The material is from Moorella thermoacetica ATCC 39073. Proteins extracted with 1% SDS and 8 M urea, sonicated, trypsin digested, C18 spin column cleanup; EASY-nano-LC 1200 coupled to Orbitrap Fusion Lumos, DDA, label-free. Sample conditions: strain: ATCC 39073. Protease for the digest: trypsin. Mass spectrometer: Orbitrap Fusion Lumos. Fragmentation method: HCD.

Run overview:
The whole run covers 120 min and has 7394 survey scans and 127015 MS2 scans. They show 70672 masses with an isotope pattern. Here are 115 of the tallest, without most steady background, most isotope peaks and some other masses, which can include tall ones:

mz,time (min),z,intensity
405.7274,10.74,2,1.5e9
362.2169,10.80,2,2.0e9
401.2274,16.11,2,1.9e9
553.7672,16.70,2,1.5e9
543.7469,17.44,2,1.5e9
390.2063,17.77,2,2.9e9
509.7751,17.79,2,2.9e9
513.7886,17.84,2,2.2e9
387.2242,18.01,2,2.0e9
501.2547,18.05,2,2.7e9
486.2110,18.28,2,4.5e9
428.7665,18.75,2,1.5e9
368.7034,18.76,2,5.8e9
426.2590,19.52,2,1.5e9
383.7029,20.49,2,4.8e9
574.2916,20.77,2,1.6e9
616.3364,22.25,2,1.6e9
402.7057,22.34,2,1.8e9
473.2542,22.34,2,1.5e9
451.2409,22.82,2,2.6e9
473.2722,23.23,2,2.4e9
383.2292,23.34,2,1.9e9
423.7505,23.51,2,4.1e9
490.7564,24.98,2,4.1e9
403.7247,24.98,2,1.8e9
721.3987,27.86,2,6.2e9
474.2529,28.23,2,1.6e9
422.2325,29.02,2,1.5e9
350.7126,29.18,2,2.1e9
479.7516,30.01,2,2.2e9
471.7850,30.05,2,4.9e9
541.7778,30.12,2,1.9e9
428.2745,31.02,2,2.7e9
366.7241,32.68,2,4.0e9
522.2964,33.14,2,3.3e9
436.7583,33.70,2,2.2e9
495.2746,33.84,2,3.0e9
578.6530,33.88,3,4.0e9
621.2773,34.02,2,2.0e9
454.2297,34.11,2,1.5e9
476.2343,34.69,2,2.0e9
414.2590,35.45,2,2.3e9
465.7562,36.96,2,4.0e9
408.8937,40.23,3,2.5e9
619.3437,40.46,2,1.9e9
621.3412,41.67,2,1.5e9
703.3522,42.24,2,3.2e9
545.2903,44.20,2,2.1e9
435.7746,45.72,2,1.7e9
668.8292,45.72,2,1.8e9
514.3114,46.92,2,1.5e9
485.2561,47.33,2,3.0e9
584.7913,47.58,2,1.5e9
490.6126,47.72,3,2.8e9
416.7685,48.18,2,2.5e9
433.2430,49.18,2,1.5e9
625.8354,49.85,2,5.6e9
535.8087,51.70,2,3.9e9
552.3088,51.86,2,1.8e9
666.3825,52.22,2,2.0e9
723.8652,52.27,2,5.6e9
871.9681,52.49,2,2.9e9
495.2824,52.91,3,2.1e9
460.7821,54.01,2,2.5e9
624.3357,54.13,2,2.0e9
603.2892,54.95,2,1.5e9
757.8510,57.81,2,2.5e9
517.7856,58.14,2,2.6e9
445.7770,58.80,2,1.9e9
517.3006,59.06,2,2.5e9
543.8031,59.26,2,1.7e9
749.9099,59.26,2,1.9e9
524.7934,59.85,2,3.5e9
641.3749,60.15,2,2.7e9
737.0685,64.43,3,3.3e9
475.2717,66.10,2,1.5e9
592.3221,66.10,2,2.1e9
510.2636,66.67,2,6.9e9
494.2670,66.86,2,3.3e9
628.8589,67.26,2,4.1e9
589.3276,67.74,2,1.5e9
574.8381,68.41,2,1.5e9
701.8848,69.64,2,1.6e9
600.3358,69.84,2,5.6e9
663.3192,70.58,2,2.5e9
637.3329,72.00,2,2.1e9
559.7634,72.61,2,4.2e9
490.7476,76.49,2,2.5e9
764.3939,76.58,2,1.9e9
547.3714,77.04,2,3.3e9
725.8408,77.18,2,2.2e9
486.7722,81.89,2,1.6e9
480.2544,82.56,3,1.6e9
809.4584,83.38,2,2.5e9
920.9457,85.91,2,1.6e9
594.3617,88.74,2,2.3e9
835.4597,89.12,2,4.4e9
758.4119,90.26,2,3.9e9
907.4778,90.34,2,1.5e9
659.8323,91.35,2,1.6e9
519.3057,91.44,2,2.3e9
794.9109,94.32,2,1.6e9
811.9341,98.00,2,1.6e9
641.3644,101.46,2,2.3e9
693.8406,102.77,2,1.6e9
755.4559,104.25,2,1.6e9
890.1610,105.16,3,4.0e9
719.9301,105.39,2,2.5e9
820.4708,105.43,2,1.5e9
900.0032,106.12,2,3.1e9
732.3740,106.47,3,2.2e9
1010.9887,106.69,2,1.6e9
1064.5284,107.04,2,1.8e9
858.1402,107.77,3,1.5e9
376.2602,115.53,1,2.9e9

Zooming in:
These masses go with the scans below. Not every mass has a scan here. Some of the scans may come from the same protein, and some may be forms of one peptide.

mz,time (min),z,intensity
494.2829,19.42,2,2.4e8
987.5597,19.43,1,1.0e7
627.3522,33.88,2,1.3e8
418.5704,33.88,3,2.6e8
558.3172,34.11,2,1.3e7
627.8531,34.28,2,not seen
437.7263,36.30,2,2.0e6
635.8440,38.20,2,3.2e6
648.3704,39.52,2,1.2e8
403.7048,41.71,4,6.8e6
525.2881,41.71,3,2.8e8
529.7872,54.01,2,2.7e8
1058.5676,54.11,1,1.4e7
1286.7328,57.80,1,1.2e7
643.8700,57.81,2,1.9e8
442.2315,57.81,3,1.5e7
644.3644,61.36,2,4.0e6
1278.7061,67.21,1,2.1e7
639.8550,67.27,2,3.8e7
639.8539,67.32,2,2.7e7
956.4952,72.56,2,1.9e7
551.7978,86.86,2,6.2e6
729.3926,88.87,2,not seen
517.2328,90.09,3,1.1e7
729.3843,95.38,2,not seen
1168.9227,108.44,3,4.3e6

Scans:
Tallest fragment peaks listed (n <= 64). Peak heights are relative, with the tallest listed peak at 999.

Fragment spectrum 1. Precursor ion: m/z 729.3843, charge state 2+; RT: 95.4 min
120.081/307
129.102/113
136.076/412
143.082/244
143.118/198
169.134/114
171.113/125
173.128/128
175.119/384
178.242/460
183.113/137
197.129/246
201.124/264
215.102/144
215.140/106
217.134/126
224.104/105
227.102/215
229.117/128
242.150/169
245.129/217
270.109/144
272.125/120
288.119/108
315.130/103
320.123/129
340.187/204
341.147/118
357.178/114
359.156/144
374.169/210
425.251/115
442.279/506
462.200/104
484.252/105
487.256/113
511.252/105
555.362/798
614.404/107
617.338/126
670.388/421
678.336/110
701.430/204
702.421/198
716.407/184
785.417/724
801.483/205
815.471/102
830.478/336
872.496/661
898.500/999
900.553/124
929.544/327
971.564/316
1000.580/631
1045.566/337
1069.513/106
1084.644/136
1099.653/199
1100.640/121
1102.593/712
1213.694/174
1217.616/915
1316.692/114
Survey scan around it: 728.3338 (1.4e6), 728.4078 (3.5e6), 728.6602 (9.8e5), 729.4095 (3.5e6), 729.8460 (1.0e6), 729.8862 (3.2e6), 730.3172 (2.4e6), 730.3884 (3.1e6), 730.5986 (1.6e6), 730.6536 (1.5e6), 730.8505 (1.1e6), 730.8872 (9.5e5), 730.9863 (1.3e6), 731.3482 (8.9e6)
Best candidate: AAVNGFLDDLPVAR
Confidence: 0.90
Protein: ATP synthase subunit alpha (atpA, Q2RFX7)
Labelled peaks:
  120.081 immonium F
  143.082 b2
  175.119 y1
  242.150 b3
  425.251 y4-NH3
  442.279 y4
  555.362 y5
  670.388 y6
  785.417 y7
  898.500 y8
  1045.566 y9
  1102.593 y10

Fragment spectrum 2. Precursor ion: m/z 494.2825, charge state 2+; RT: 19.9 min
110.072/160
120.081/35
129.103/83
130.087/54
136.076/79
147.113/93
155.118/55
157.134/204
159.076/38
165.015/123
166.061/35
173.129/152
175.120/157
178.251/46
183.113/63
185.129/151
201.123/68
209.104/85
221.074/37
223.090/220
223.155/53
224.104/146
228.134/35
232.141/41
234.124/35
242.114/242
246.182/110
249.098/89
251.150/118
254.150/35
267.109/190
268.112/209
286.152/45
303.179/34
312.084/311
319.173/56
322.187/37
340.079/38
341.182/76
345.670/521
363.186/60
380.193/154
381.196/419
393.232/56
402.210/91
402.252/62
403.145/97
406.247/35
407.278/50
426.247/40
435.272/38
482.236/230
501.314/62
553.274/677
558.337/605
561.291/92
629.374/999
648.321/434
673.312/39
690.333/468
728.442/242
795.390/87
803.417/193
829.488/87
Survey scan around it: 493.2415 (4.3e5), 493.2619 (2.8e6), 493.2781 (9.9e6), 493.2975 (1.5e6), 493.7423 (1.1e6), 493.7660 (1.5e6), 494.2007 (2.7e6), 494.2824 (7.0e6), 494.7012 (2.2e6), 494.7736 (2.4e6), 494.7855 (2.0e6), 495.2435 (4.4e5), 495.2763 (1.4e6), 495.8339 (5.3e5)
Best candidate: ASTVAGVVQR
Confidence: 0.99
Protein: ATP synthase subunit alpha (atpA, Q2RFX7)
Labelled peaks:
  159.076 b2
  175.120 y1
  228.134 internal-VAG
  242.114 b3-H2O
  286.152 y2-NH3
  303.179 y2
  341.182 b4-H2O
  402.252 y3
  406.247 y8-H2O++
  501.314 y4
  558.337 y5
  629.374 y6
  728.442 y7
  829.488 y8
Probably mixed in: ALLHAYGSR/2 at m/z 494.27, with b2 185.129, y3 319.173, b4 435.272, y4 482.236, y5 553.274, y6 690.333, y7 803.417

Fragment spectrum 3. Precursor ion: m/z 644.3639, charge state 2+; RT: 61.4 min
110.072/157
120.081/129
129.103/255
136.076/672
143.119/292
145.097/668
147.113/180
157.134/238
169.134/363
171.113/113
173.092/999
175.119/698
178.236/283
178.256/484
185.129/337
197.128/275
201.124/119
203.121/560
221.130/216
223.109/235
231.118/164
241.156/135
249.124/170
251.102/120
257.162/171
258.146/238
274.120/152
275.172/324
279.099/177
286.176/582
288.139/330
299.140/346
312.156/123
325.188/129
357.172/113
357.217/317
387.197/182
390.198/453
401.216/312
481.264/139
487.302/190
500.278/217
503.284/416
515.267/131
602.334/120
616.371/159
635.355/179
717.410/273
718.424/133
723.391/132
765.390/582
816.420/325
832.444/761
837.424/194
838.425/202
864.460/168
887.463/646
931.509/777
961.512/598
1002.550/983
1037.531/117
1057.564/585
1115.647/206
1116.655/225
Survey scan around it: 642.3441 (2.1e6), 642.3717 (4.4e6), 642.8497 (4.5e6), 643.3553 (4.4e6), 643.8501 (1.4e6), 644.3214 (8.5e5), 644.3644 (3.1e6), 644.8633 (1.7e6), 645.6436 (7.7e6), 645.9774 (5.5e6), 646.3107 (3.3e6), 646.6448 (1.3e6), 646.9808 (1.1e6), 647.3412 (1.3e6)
Best candidate: TAIAVDTIIN(deam)QK
Confidence: 0.99
Protein: ATP synthase subunit alpha (atpA, Q2RFX7)
Labelled peaks:
  129.103 y1-H2O
  145.097 a2
  147.113 y1
  173.092 b2
  257.162 y2-H2O
  258.146 y2-NH3
  275.172 y2
  286.176 b3
  357.217 b4
  390.198 y3
  503.284 y4
  616.371 y5
  635.355 precursor-H2O++
  717.410 y6
  832.444 y7
  931.509 y8
  1002.550 y9
  1115.647 y10
  1116.655 y10 isotope

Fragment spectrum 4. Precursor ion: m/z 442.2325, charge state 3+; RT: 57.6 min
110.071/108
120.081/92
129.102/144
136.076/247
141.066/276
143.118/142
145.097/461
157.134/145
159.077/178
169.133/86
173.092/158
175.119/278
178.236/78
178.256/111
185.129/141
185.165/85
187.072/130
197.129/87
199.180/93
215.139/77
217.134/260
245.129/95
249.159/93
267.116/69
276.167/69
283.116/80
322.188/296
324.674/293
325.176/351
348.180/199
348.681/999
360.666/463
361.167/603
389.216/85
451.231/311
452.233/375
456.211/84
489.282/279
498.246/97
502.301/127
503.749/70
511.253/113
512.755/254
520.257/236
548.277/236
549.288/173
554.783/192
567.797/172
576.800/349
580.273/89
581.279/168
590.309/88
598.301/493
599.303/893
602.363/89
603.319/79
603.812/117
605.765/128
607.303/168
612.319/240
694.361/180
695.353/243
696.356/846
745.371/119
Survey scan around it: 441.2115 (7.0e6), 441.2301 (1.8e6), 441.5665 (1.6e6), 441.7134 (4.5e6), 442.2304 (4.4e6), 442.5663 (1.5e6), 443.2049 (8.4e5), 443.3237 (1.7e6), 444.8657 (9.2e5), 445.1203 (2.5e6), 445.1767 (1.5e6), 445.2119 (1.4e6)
Best candidate: unassigned

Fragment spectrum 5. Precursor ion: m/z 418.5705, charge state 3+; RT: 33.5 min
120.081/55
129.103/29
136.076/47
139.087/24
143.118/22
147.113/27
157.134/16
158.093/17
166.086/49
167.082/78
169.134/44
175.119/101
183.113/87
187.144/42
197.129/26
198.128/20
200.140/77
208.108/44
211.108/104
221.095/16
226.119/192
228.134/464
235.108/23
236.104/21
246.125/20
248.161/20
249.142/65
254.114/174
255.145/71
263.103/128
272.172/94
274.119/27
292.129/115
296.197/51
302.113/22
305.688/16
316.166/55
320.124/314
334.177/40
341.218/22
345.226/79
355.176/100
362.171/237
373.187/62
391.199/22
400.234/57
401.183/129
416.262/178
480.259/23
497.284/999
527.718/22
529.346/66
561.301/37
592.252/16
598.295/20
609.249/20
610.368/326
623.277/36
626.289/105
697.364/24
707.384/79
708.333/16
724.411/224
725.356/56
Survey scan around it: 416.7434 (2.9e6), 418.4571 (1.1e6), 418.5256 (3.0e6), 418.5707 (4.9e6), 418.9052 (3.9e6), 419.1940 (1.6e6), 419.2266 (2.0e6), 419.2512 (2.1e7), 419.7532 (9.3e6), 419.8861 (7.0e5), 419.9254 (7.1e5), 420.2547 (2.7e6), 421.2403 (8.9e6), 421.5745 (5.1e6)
Best candidate: NERPEVLAGIR
Confidence: 0.90
Protein: ATP synthase subunit alpha (atpA, Q2RFX7)
Labelled peaks:
  158.093 y1-NH3
  175.119 y1
  345.226 y3
  416.262 y4
  529.346 y5
  598.295 a5
  626.289 b5
  697.364 a6
  708.333 b6-NH3
  725.356 b6
Probably mixed in: LNLPQPR/2 at m/z 419.25, with b2 228.134, y2 272.172, b3 341.218, y4 497.284, y5 610.368, y6 724.411

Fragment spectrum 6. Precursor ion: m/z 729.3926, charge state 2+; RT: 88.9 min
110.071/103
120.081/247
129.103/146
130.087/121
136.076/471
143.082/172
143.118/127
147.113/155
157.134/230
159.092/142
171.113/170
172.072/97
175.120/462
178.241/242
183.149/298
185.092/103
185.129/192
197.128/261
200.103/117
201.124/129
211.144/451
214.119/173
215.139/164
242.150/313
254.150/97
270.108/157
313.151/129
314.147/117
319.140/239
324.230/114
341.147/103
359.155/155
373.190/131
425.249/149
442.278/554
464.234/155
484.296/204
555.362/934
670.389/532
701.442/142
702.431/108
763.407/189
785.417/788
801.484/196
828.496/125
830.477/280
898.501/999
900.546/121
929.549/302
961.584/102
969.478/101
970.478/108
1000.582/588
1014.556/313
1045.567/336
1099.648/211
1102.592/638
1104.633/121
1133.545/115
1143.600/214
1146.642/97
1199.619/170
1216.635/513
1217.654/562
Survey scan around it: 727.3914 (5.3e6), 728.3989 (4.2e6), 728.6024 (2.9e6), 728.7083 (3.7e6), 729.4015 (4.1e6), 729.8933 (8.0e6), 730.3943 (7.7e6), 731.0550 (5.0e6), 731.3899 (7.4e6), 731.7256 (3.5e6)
Same precursor as scan 1, but 7 min earlier. The peaks in common include scan 1's y1, y4, y5, y6, y7, y8, y9 and y10.
Best candidate: AAVNGFLDDLPVAR
Confidence: 0.99
Protein: ATP synthase subunit alpha (atpA, Q2RFX7)
Labelled peaks:
  120.081 immonium F
  143.082 b2
  143.118 internal-AV-CO
  171.113 internal-AV
  172.072 internal-NG
  175.120 y1
  183.149 internal-LP-CO
  197.128 internal-PV
  211.144 internal-LP
  214.119 internal-VN
  242.150 b3
  319.140 internal-NGF
  425.249 y4-NH3
  442.278 y4
  555.362 y5
  670.389 y6
  785.417 y7
  898.501 y8
  1045.567 y9
  1102.592 y10
  1199.619 y11-NH3
  1216.635 y11

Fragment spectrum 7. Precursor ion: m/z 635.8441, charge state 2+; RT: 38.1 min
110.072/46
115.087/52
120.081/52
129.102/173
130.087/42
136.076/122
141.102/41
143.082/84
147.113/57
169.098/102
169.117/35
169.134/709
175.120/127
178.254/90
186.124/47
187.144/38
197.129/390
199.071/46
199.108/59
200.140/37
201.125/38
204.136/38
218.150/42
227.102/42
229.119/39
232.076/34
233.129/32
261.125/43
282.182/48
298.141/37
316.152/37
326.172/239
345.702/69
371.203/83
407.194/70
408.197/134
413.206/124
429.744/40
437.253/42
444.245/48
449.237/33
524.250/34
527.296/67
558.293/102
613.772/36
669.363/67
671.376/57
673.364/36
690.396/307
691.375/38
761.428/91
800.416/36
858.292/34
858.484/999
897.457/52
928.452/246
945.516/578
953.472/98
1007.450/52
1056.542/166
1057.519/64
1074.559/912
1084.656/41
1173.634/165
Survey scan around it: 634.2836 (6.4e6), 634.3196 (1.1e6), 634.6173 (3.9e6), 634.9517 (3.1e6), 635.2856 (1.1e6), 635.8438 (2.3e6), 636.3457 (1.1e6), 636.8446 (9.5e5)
Best candidate: PVESPAPGVVYR
Confidence: 0.99
Protein: ATP synthase subunit alpha (atpA, Q2RFX7)
Labelled peaks:
  136.076 immonium Y
  141.102 internal-PA-CO
  169.098 internal-PA
  169.134 a2
  175.120 y1
  197.129 b2
  201.125 internal-VE-CO
  229.119 internal-VE
  298.141 internal-VES-H2O
  316.152 internal-VES
  326.172 b3
  345.702 y6++
  413.206 b4
  429.744 y8++
  437.253 y3
  673.364 y6-NH3
  690.396 y6
  761.428 y7
  858.484 y8
  945.516 y9
  1056.542 y10-H2O
  1057.519 y10-NH3
  1074.559 y10
  1173.634 y11

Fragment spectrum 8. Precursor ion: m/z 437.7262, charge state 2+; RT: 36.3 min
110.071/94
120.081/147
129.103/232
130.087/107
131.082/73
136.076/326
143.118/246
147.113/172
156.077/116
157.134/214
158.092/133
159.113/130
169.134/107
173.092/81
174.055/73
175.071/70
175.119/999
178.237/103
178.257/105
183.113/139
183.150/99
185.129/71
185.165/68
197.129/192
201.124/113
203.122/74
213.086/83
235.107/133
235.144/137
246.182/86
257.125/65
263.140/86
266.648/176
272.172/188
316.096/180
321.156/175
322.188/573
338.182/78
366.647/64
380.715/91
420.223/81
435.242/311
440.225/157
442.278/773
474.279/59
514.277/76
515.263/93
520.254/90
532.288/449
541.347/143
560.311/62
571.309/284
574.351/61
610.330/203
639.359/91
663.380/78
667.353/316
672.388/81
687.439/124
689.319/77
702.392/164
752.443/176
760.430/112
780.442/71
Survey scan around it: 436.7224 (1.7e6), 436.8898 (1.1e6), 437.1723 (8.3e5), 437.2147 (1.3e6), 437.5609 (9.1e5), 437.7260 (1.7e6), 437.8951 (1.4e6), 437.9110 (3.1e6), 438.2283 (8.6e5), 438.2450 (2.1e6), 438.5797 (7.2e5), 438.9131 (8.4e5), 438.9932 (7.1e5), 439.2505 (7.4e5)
Best candidate: DSMVPIGR
Confidence: 0.98
Protein: ATP synthase subunit alpha (atpA, Q2RFX7)
Labelled peaks:
  158.092 y1-NH3
  175.071 a2
  175.119 y1
  316.096 b3-H2O
  442.278 y4
  541.347 y5
  672.388 y6

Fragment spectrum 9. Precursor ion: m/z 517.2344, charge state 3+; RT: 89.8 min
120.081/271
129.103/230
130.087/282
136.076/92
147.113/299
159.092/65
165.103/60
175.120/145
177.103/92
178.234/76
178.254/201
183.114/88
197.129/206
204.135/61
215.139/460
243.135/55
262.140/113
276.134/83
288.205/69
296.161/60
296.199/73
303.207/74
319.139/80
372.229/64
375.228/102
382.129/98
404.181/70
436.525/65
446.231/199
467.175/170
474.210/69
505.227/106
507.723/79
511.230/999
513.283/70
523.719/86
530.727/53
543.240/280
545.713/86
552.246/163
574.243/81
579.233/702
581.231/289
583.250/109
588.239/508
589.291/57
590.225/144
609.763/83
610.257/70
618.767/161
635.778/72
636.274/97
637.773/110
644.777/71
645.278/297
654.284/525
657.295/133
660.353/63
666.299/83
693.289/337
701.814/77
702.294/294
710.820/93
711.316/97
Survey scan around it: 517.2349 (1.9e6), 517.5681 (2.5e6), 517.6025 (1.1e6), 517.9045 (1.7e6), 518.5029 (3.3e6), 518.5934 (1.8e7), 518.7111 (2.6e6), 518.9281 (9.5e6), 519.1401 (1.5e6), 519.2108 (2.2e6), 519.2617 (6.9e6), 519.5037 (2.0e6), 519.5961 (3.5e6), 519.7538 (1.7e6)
Best candidate: ELAAFAQFGSDLDK with a calcium ion in place of two protons (+37.947 Da); the site is not settled
Confidence: 0.90
Protein: ATP synthase subunit alpha (atpA, Q2RFX7)
Labelled peaks:
  120.081 immonium F
  129.103 y1-H2O
  130.087 y1-NH3
  147.113 y1
  215.139 a2
  243.135 b2
  262.140 y2
  296.161 b3-H2O
  375.228 y3
  436.525 y12+++
  511.230 precursor-H2O+++
  574.243 y10-H2O++
  583.250 y10++
  609.763 y11-H2O++
  610.257 y11-NH3++
  618.767 y11++
  645.278 y12-H2O++
  654.284 y12++
  701.814 y13-H2O++
  710.820 y13++
  711.316 y13++ isotope

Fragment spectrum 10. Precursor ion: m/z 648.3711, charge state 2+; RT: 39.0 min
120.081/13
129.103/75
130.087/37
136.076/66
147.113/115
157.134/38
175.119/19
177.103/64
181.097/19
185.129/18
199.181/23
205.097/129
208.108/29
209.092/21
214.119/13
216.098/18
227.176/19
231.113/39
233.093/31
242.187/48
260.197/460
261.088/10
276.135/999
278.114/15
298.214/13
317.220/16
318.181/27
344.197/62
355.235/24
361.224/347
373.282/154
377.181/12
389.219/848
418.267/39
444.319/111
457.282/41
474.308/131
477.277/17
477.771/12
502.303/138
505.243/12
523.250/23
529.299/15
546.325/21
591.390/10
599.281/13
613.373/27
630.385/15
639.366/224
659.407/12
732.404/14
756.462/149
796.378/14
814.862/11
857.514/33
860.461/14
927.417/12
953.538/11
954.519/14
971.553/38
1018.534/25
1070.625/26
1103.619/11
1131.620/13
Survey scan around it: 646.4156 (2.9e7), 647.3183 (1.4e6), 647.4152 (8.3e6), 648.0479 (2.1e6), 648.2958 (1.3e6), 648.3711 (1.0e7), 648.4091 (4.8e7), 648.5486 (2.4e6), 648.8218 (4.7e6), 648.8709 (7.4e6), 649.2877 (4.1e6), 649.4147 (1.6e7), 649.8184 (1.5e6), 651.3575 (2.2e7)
Best candidate: QPVNTPLQTGLK
Confidence: 0.99
Protein: ATP synthase subunit alpha (atpA, Q2RFX7)
Labelled peaks:
  129.103 y1-H2O
  130.087 y1-NH3
  147.113 y1
  208.108 b2-H2O
  209.092 b2-NH3
  242.187 y2-H2O
  260.197 y2
  317.220 y3
  418.267 y4
  477.277 y9-H2O++
  477.771 y9-NH3++
  523.250 b5-NH3
  529.299 y5-NH3
  546.325 y5
  639.366 precursor-H2O++
  659.407 y6
  732.404 b7-H2O
  756.462 y7
  857.514 y8
  860.461 b8-H2O
  953.538 y9-H2O
  954.519 y9-NH3
  971.553 y9
  1018.534 b10-H2O
  1070.625 y10
  1131.620 b11-H2O

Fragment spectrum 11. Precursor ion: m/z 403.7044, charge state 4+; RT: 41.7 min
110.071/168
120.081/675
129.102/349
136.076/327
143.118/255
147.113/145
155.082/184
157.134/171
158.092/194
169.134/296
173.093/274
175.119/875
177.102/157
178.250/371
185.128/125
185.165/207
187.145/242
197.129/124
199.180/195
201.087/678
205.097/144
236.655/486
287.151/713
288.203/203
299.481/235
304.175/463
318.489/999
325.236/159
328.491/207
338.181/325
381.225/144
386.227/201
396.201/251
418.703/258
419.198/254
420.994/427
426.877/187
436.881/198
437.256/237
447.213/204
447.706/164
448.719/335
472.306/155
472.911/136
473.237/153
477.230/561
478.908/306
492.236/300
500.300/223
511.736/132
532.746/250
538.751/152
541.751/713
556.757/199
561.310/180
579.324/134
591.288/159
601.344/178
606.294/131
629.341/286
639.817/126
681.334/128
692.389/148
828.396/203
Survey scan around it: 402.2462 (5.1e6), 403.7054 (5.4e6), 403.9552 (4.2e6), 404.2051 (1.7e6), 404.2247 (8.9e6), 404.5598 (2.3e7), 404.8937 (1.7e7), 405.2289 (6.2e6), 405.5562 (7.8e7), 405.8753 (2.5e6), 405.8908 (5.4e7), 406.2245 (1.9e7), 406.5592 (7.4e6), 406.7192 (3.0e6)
Best candidate: no peptide assigned

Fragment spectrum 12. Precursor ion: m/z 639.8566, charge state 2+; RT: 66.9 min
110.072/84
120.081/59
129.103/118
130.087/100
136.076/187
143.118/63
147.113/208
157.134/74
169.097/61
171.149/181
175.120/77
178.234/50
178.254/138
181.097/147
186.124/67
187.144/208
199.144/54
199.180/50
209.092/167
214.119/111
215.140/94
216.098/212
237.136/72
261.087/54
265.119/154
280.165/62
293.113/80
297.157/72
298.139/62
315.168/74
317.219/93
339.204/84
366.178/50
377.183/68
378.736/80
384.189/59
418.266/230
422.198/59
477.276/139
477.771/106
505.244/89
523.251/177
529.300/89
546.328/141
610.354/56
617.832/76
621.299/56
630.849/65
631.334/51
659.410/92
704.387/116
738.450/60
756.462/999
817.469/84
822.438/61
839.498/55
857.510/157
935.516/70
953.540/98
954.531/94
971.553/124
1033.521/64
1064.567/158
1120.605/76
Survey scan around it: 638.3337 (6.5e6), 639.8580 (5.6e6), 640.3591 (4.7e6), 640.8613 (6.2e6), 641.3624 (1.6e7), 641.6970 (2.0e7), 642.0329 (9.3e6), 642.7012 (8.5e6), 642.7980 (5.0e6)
Relative to scan 10, this peptide measures about 17.03 Da lighter. The peaks in common include that scan's y1, y3, y4, y5, y6, y7, y8 and y9.
Best candidate: (pyro)-QPVNTPLQTGLK
Confidence: 0.99
Protein: ATP synthase subunit alpha (atpA, Q2RFX7)
Labelled peaks:
  129.103 y1-H2O
  130.087 y1-NH3
  147.113 y1
  181.097 a2
  186.124 internal-VN-CO
  209.092 b2
  214.119 internal-VN
  216.098 internal-NT
  280.165 a3
  297.157 internal-VNT-H2O
  315.168 internal-VNT
  317.219 y3
  339.204 internal-PLQ
  378.736 y7++
  418.266 y4
  422.198 b4
  477.276 y9-H2O++
  477.771 y9-NH3++
  505.244 b5-H2O
  523.251 b5
  529.300 y5-NH3
  546.328 y5
  610.354 internal-PLQTGL
  630.849 precursor-H2O++
  659.410 y6
  738.450 y7-H2O
  756.462 y7
  839.498 y8-H2O
  857.510 y8
  953.540 y9-H2O
  954.531 y9-NH3
  971.553 y9

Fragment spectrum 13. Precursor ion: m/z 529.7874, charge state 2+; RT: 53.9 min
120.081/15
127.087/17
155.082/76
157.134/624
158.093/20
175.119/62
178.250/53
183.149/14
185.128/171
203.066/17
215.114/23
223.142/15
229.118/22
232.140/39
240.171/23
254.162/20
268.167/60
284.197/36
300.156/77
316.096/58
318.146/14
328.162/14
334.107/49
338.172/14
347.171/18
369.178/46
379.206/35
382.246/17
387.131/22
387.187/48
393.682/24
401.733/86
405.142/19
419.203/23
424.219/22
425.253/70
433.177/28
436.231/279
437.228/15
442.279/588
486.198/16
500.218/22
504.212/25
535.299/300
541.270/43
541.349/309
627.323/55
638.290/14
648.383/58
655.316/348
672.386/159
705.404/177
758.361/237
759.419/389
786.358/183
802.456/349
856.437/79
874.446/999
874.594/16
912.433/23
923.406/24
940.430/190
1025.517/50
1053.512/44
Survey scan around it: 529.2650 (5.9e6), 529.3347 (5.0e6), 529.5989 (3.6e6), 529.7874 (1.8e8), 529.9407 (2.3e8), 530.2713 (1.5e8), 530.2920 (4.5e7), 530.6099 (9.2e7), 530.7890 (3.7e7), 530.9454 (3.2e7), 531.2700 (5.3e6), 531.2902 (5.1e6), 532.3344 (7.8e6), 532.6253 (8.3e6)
Compared with scan 8, the neutral mass is about 184.12 Da heavier. Shared peaks include that scan's y1, y4, y5 and y6.
Best candidate: AIDSMVPIGR
Confidence: 0.99
Protein: ATP synthase subunit alpha (atpA, Q2RFX7)
Labelled peaks:
  157.134 a2
  158.093 y1-NH3
  175.119 y1
  185.128 b2
  203.066 internal-DS
  215.114 y2-NH3
  229.118 internal-ID
  232.140 y2
  268.167 internal-PIG
  300.156 b3
  316.096 internal-DSM-H2O
  318.146 internal-SMV
  334.107 internal-DSM
  369.178 b4-H2O
  387.187 b4
  425.253 y4-NH3
  433.177 internal-DSMV
  442.279 y4
  500.218 b5-H2O
  541.349 y5
  672.386 y6
  759.419 y7
  856.437 y8-H2O
  874.446 y8
Probably mixed in: RPGTENMPGIVGFGR/3 at m/z 529.94, with b2 254.162, y3 379.206, y4 436.231, y5 535.299, b5 541.270, y6 648.383, b6 655.316, y7 705.404, b7 786.358, y8 802.456, b9 940.430, b10 1053.512

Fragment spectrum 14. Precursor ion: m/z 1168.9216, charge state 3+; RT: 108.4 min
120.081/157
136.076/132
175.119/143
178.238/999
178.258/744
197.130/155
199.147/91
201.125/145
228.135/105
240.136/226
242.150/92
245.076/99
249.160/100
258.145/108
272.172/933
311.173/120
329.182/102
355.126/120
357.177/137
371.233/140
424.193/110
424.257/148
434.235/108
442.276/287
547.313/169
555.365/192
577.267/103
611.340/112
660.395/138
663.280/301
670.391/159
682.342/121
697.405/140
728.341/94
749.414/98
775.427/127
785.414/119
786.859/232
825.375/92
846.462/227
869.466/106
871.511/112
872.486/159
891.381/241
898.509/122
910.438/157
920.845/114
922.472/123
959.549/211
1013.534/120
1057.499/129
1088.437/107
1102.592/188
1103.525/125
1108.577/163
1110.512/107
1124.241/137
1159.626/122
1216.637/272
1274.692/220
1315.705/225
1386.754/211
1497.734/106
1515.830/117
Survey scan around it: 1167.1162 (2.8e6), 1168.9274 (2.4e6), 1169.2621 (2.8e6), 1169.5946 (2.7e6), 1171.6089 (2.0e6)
Best candidate: QDQYQPMPVEEQVVVLYAAVNGFLDDLPVAR at M+1
Confidence: 0.85
Other candidates: another sequence or form - 0.15
Protein: ATP synthase subunit alpha (atpA, Q2RFX7)
Labelled peaks:
  120.081 immonium F
  136.076 immonium Y
  175.119 y1
  242.150 internal-AAV
  355.126 b3-NH3
  357.177 internal-EQV
  442.276 y4
  555.365 y5
  663.280 b5
  670.391 y6
  682.342 internal-PVEEQV
  785.414 y7
  891.381 b7
  898.509 y8
  1102.592 y10
  1216.637 y11
  1315.705 y12
  1386.754 y13

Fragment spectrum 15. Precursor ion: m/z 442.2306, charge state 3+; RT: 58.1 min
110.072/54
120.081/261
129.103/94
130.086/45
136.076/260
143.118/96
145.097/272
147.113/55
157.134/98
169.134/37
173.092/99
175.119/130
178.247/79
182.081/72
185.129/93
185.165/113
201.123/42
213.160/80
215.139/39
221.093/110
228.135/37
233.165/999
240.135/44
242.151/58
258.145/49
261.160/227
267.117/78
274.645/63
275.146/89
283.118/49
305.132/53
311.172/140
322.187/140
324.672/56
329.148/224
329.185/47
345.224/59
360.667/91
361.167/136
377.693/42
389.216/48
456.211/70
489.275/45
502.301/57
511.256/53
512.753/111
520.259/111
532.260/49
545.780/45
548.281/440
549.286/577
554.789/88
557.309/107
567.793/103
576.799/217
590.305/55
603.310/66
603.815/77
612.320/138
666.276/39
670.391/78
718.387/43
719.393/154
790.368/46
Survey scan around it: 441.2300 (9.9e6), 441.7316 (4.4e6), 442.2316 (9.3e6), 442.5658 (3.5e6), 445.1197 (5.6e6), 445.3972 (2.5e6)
Best candidate: TAIAVDTIINQK plus a calcium ion in place of two protons (+37.947 Da), site not determined
Confidence: 0.90
Protein: ATP synthase subunit alpha (atpA, Q2RFX7)
Labelled peaks:
  129.103 y1-H2O
  130.086 y1-NH3
  145.097 a2
  147.113 y1
  173.092 b2
  258.145 y2-NH3
  389.216 y3
  502.301 y4
  511.256 y9-H2O++
  520.259 y9++
  567.793 y10-H2O++
  576.799 y10++
  603.310 y11-H2O++
  603.815 y11-H2O++ isotope
  612.320 y11++

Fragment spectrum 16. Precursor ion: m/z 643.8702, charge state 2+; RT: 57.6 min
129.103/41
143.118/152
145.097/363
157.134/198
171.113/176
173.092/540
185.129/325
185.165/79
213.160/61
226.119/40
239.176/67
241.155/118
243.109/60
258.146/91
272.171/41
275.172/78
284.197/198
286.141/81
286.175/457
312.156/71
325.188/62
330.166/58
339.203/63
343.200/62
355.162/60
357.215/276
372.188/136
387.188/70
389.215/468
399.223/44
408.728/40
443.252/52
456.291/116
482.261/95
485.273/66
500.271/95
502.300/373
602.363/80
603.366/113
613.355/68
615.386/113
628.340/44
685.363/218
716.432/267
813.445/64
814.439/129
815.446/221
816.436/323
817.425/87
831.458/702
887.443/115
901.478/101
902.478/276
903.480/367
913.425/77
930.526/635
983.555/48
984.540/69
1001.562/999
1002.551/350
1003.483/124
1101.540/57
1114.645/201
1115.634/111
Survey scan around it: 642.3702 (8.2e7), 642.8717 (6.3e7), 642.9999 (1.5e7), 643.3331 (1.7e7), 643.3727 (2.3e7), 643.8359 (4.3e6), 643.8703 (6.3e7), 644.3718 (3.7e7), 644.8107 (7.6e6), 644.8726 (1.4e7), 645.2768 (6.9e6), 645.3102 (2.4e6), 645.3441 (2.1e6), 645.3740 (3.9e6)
Against scan 3, the neutral mass is about 0.99 Da lighter. Recurring here: that scan's b2, b3, b4 and y2. Moved by the same mass: that scan's y3 to 389.215, y4 to 502.300, y5 to 615.386, y6 to 716.432, y7 to 831.458.
Best candidate: TAIAVDTIINQK
Confidence: 0.99
Protein: ATP synthase subunit alpha (atpA, Q2RFX7)
Labelled peaks:
  129.103 y1-H2O
  143.118 internal-AV-CO
  145.097 a2
  157.134 internal-AI-CO
  171.113 internal-AV
  173.092 b2
  185.129 internal-AI
  243.109 internal-NQ
  258.146 y2-NH3
  275.172 y2
  284.197 internal-IAV
  286.141 internal-AVD
  286.175 b3
  312.156 internal-DTI-H2O
  330.166 internal-DTI
  339.203 b4-H2O
  357.215 b4
  372.188 y3-NH3
  387.188 internal-AVDT
  389.215 y3
  399.223 internal-IAVD
  443.252 internal-DTII
  485.273 y4-NH3
  502.300 y4
  615.386 y5
  716.432 y6
  813.445 y7-H2O
  814.439 y7-NH3
  831.458 y7
  930.526 y8
  983.555 y9-H2O
  984.540 y9-NH3
  1001.562 y9
  1114.645 y10

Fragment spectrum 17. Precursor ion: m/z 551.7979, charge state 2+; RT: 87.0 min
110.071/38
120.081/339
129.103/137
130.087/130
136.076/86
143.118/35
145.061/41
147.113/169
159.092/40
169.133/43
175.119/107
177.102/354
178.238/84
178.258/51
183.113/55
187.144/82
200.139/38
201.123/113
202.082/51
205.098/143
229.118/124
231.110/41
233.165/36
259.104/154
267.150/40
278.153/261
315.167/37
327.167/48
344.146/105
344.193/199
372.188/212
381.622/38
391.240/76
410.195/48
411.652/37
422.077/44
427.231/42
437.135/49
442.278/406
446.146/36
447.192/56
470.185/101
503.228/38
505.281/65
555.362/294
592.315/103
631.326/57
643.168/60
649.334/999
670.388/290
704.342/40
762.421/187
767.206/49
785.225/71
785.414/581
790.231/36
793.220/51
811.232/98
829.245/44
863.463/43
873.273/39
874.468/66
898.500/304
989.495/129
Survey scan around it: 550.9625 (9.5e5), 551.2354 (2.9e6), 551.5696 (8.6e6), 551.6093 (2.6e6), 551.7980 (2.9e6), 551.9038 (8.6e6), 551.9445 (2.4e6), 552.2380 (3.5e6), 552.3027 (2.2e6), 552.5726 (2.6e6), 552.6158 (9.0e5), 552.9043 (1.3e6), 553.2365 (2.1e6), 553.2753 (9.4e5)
Against scan 1, the neutral mass is about 355.17 Da lighter. Shared peaks include scan 1's y1, y4, y5, y6, y7 and y8.
Best candidate: GFLDDLPVAR
Confidence: 0.99
Protein: ATP synthase subunit alpha (atpA, Q2RFX7)
Labelled peaks:
  120.081 immonium F
  175.119 y1
  177.102 a2
  205.098 b2
  344.146 internal-LDD
  442.278 y4
  555.362 y5
  670.388 y6
  785.414 y7
  898.500 y8

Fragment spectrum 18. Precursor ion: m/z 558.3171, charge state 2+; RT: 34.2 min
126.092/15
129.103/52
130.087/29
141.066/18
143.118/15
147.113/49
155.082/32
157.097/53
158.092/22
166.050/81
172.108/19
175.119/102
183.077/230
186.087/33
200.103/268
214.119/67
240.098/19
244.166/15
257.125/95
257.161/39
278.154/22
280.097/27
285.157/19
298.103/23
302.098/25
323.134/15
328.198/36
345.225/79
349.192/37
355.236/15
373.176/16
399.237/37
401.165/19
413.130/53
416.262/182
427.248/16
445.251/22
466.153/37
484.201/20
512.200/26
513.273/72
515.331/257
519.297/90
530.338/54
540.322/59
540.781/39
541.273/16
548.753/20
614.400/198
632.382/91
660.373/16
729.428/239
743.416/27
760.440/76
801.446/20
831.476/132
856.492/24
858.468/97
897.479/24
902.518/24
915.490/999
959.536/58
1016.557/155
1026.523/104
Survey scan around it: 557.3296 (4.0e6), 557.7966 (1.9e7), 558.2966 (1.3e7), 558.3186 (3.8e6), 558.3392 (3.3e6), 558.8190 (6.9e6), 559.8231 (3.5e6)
Best candidate: VGGAAQIK(ac)AMK
Confidence: 0.90
Protein: ATP synthase subunit alpha (atpA, Q2RFX7)
Labelled peaks:
  126.092 immonium K(ac)-NH3
  129.103 a2
  130.087 y1-NH3
  143.118 immonium K(ac)
  147.113 y1
  157.097 b2
  186.087 internal-GGA
  200.103 internal-GAA
  214.119 b3
  257.125 internal-GGAA
  257.161 a4
  278.154 y2
  285.157 b4
  349.192 y3
  355.236 internal-IK(ac)A
  519.297 y4
  632.382 y5
  743.416 y6-NH3
  760.440 y6
  831.476 y7
  902.518 y8
  959.536 y9
  1016.557 y10

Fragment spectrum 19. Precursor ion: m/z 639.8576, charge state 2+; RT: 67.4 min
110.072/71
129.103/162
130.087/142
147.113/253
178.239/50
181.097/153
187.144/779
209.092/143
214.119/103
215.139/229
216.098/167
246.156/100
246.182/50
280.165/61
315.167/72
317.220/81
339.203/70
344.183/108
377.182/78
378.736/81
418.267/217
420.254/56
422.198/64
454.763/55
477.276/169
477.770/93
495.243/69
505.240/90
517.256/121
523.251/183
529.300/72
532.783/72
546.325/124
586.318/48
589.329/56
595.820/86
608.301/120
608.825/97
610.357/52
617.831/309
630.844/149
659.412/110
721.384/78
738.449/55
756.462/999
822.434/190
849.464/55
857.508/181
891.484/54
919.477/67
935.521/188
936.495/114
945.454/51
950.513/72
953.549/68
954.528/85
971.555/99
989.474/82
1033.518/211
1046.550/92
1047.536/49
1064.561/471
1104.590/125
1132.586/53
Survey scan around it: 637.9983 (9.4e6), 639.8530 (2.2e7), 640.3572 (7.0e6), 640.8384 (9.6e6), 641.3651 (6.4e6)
The same precursor as scan 12 and at about the same time. Recurring here: that scan's y3, y4, y5, y6, y7, y7++, y8 and y9.
Best candidate: (pyro)-QPVNTPLQTGLK
Confidence: 0.99
Protein: ATP synthase subunit alpha (atpA, Q2RFX7)
Labelled peaks:
  129.103 y1-H2O
  130.087 y1-NH3
  147.113 y1
  181.097 a2
  209.092 b2
  214.119 internal-VN
  216.098 internal-NT
  280.165 a3
  315.167 internal-VNT
  317.220 y3
  339.203 internal-PLQ
  378.736 y7++
  418.267 y4
  420.254 y8-H2O++
  477.276 y9-H2O++
  477.770 y9-NH3++
  505.240 b5-H2O
  523.251 b5
  529.300 y5-NH3
  546.325 y5
  610.357 internal-PLQTGL
  659.412 y6
  738.449 y7-H2O
  756.462 y7
  857.508 y8
  953.549 y9-H2O
  954.528 y9-NH3
  971.555 y9

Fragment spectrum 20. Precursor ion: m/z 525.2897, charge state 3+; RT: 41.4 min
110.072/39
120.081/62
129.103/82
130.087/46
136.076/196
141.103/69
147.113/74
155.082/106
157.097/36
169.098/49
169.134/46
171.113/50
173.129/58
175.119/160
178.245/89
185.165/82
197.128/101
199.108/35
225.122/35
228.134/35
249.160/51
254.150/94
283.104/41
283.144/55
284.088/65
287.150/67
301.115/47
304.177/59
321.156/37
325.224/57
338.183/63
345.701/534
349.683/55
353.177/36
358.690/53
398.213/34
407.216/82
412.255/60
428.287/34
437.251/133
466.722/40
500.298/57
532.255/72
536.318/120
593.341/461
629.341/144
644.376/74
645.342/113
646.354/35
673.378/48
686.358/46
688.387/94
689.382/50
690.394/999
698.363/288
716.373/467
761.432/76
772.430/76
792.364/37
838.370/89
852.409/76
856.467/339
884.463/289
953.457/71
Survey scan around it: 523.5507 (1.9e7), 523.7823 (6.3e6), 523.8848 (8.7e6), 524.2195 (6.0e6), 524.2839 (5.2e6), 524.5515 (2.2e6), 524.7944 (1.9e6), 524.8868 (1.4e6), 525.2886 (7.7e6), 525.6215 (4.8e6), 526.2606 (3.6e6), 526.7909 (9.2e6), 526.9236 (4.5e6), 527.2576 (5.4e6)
Against scan 7, the neutral mass is about 303.17 Da heavier. The peaks in common include that scan's y1, y3, y6, y6++ and y7. Moved by the same mass: scan 7's b2 to 500.298 (b4 here), b3 to 629.341 (b5 here), b4 to 716.373 (b6 here).
Best candidate: FRPVESPAPGVVYR
Confidence: 0.99
Protein: ATP synthase subunit alpha (atpA, Q2RFX7)
Labelled peaks:
  120.081 immonium F
  129.103 internal-GV-CO
  136.076 immonium Y
  141.103 internal-PA-CO
  155.082 internal-PG
  157.097 internal-GV
  169.098 internal-PA
  169.134 internal-PV-CO
  175.119 y1
  197.128 internal-PV
  254.150 internal-PGV
  287.150 b2-NH3
  304.177 b2
  321.156 y2-NH3
  338.183 y2
  345.701 y6++
  349.683 b6-H2O++
  358.690 b6++
  398.213 b7-H2O++
  407.216 b7++
  437.251 y3
  500.298 b4
  536.318 y4
  593.341 y5
  629.341 b5
  690.394 y6
  698.363 b6-H2O
  716.373 b6
  761.432 y7
  856.467 a8
  884.463 b8

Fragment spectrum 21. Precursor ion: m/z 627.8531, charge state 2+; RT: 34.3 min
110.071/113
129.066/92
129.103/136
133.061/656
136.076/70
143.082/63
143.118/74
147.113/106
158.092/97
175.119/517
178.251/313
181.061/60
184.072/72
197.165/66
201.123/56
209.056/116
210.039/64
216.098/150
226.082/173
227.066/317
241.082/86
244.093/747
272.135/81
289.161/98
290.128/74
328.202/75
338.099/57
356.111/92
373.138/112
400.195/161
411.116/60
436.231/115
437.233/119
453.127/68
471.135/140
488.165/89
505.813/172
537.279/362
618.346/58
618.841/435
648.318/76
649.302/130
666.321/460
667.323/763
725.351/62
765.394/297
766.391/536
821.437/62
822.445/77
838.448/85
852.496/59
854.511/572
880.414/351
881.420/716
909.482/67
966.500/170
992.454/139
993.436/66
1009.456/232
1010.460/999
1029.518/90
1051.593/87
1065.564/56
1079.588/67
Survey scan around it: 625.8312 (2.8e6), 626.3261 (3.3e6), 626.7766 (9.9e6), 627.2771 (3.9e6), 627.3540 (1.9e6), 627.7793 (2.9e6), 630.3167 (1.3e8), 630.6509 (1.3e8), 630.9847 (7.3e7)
Best candidate: NERPEVLAGIR at M+1
Confidence: 0.99
Protein: ATP synthase subunit alpha (atpA, Q2RFX7)
Labelled peaks:
  158.092 y1-NH3
  175.119 y1
  216.098 a2
  226.082 b2-H2O
  227.066 b2-NH3
  244.093 b2
  328.202 y3-NH3
  400.195 b3
  505.813 y9++
  618.346 precursor-H2O++
  618.841 precursor-NH3++
  725.351 b6
  838.448 b7
  854.511 y8
  909.482 b8
  966.500 b9
  1051.593 a10
  1079.588 b10

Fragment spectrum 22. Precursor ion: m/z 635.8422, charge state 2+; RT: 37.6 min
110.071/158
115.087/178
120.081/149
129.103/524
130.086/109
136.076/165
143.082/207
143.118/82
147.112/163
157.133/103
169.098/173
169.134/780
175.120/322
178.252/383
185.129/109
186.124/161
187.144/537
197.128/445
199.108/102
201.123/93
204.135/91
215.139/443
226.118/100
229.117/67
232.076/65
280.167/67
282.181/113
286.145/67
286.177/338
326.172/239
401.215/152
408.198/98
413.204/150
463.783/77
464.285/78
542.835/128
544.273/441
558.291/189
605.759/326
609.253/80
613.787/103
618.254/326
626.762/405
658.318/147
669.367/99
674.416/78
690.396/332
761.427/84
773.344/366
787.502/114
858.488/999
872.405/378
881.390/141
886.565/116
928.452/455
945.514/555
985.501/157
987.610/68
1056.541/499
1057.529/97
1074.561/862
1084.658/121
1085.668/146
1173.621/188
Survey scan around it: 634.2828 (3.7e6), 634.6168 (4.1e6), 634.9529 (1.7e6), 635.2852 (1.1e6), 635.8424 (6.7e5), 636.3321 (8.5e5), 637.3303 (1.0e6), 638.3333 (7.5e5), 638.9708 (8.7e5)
Same precursor as scan 7 and at about the same time. The peaks in common include that scan's b4, y1, y6, y7, y8, y9, y10 and y11.
Best candidate: PVESPAPGVVYR
Confidence: 0.99
Protein: ATP synthase subunit alpha (atpA, Q2RFX7)
Labelled peaks:
  136.076 immonium Y
  169.134 a2
  175.120 y1
  197.128 b2
  226.118 internal-APG
  326.172 b3
  413.204 b4
  690.396 y6
  761.427 y7
  858.488 y8
  945.514 y9
  1056.541 y10-H2O
  1057.529 y10-NH3
  1074.561 y10
  1173.621 y11

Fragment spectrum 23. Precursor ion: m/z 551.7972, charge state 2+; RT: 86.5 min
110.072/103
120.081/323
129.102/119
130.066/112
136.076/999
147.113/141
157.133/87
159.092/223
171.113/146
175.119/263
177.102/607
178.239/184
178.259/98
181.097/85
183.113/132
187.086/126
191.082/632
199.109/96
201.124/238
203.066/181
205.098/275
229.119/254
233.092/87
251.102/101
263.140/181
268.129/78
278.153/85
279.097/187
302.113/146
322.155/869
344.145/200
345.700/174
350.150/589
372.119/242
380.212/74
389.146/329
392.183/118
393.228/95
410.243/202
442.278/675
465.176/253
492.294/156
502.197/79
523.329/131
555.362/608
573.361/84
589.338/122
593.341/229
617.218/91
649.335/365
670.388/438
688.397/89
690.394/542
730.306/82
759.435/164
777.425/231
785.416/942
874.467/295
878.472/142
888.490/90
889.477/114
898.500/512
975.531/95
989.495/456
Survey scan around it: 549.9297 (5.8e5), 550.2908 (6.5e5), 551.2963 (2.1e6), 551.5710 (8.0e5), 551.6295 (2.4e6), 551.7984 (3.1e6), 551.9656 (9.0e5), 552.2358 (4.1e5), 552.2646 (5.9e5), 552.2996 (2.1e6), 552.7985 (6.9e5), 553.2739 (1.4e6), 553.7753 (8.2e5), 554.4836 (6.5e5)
Same precursor as scan 17. Shared peaks include that scan's b2, y1, y4, y5, y6, y7 and y8.
Best candidate: GFLDDLPVAR
Confidence: 0.99
Protein: ATP synthase subunit alpha (atpA, Q2RFX7)
Labelled peaks:
  120.081 immonium F
  175.119 y1
  177.102 a2
  187.086 b2-H2O
  205.098 b2
  344.145 internal-LDD
  442.278 y4
  555.362 y5
  670.388 y6
  785.416 y7
  898.500 y8

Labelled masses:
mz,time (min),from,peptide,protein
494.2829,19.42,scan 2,ASTVAGVVQR,atpA
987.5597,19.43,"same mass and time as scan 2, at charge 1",ASTVAGVVQR,atpA
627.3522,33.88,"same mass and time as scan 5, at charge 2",NERPEVLAGIR,atpA
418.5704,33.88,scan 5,NERPEVLAGIR,atpA
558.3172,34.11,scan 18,VGGAAQIK(ac)AMK,atpA
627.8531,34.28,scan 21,NERPEVLAGIR at M+1,atpA
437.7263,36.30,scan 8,DSMVPIGR,atpA
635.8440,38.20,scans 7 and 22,PVESPAPGVVYR,atpA
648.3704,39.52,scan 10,QPVNTPLQTGLK,atpA
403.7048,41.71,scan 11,unlabelled,-
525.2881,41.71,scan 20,FRPVESPAPGVVYR,atpA
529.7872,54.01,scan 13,AIDSMVPIGR,atpA
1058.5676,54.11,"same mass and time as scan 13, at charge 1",AIDSMVPIGR,atpA
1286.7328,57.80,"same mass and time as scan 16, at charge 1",TAIAVDTIINQK,atpA
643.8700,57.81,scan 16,TAIAVDTIINQK,atpA
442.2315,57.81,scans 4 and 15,"TAIAVDTIINQK and a calcium ion in place of two protons (+37.947 Da), position not fixed by the fragments",atpA
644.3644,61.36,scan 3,TAIAVDTIIN(deam)QK,atpA
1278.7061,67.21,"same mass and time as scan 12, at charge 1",(pyro)-QPVNTPLQTGLK,atpA
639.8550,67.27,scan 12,(pyro)-QPVNTPLQTGLK,atpA
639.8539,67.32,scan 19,(pyro)-QPVNTPLQTGLK,atpA
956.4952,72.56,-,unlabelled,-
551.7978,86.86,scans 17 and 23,GFLDDLPVAR,atpA
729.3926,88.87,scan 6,AAVNGFLDDLPVAR,atpA
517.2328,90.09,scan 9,ELAAFAQFGSDLDK with a calcium ion in place of two protons (+37.947 Da); the site is not settled,atpA
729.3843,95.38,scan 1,AAVNGFLDDLPVAR,atpA
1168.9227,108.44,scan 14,QDQYQPMPVEEQVVVLYAAVNGFLDDLPVAR at M+1,atpA

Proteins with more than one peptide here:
- Scans 1, 2, 3, 5, 6, 7, 8, 9, 10, 12, 13, 14, 15, 16, 17, 18, 19, 20, 21, 22 and 23: 13 peptides of ATP synthase subunit alpha (atpA, Q2RFX7). These scans cover residues 126-161, 176-187, 202-211, 367-377, 392-405, 423-453 and 467-477 of its 507 residues.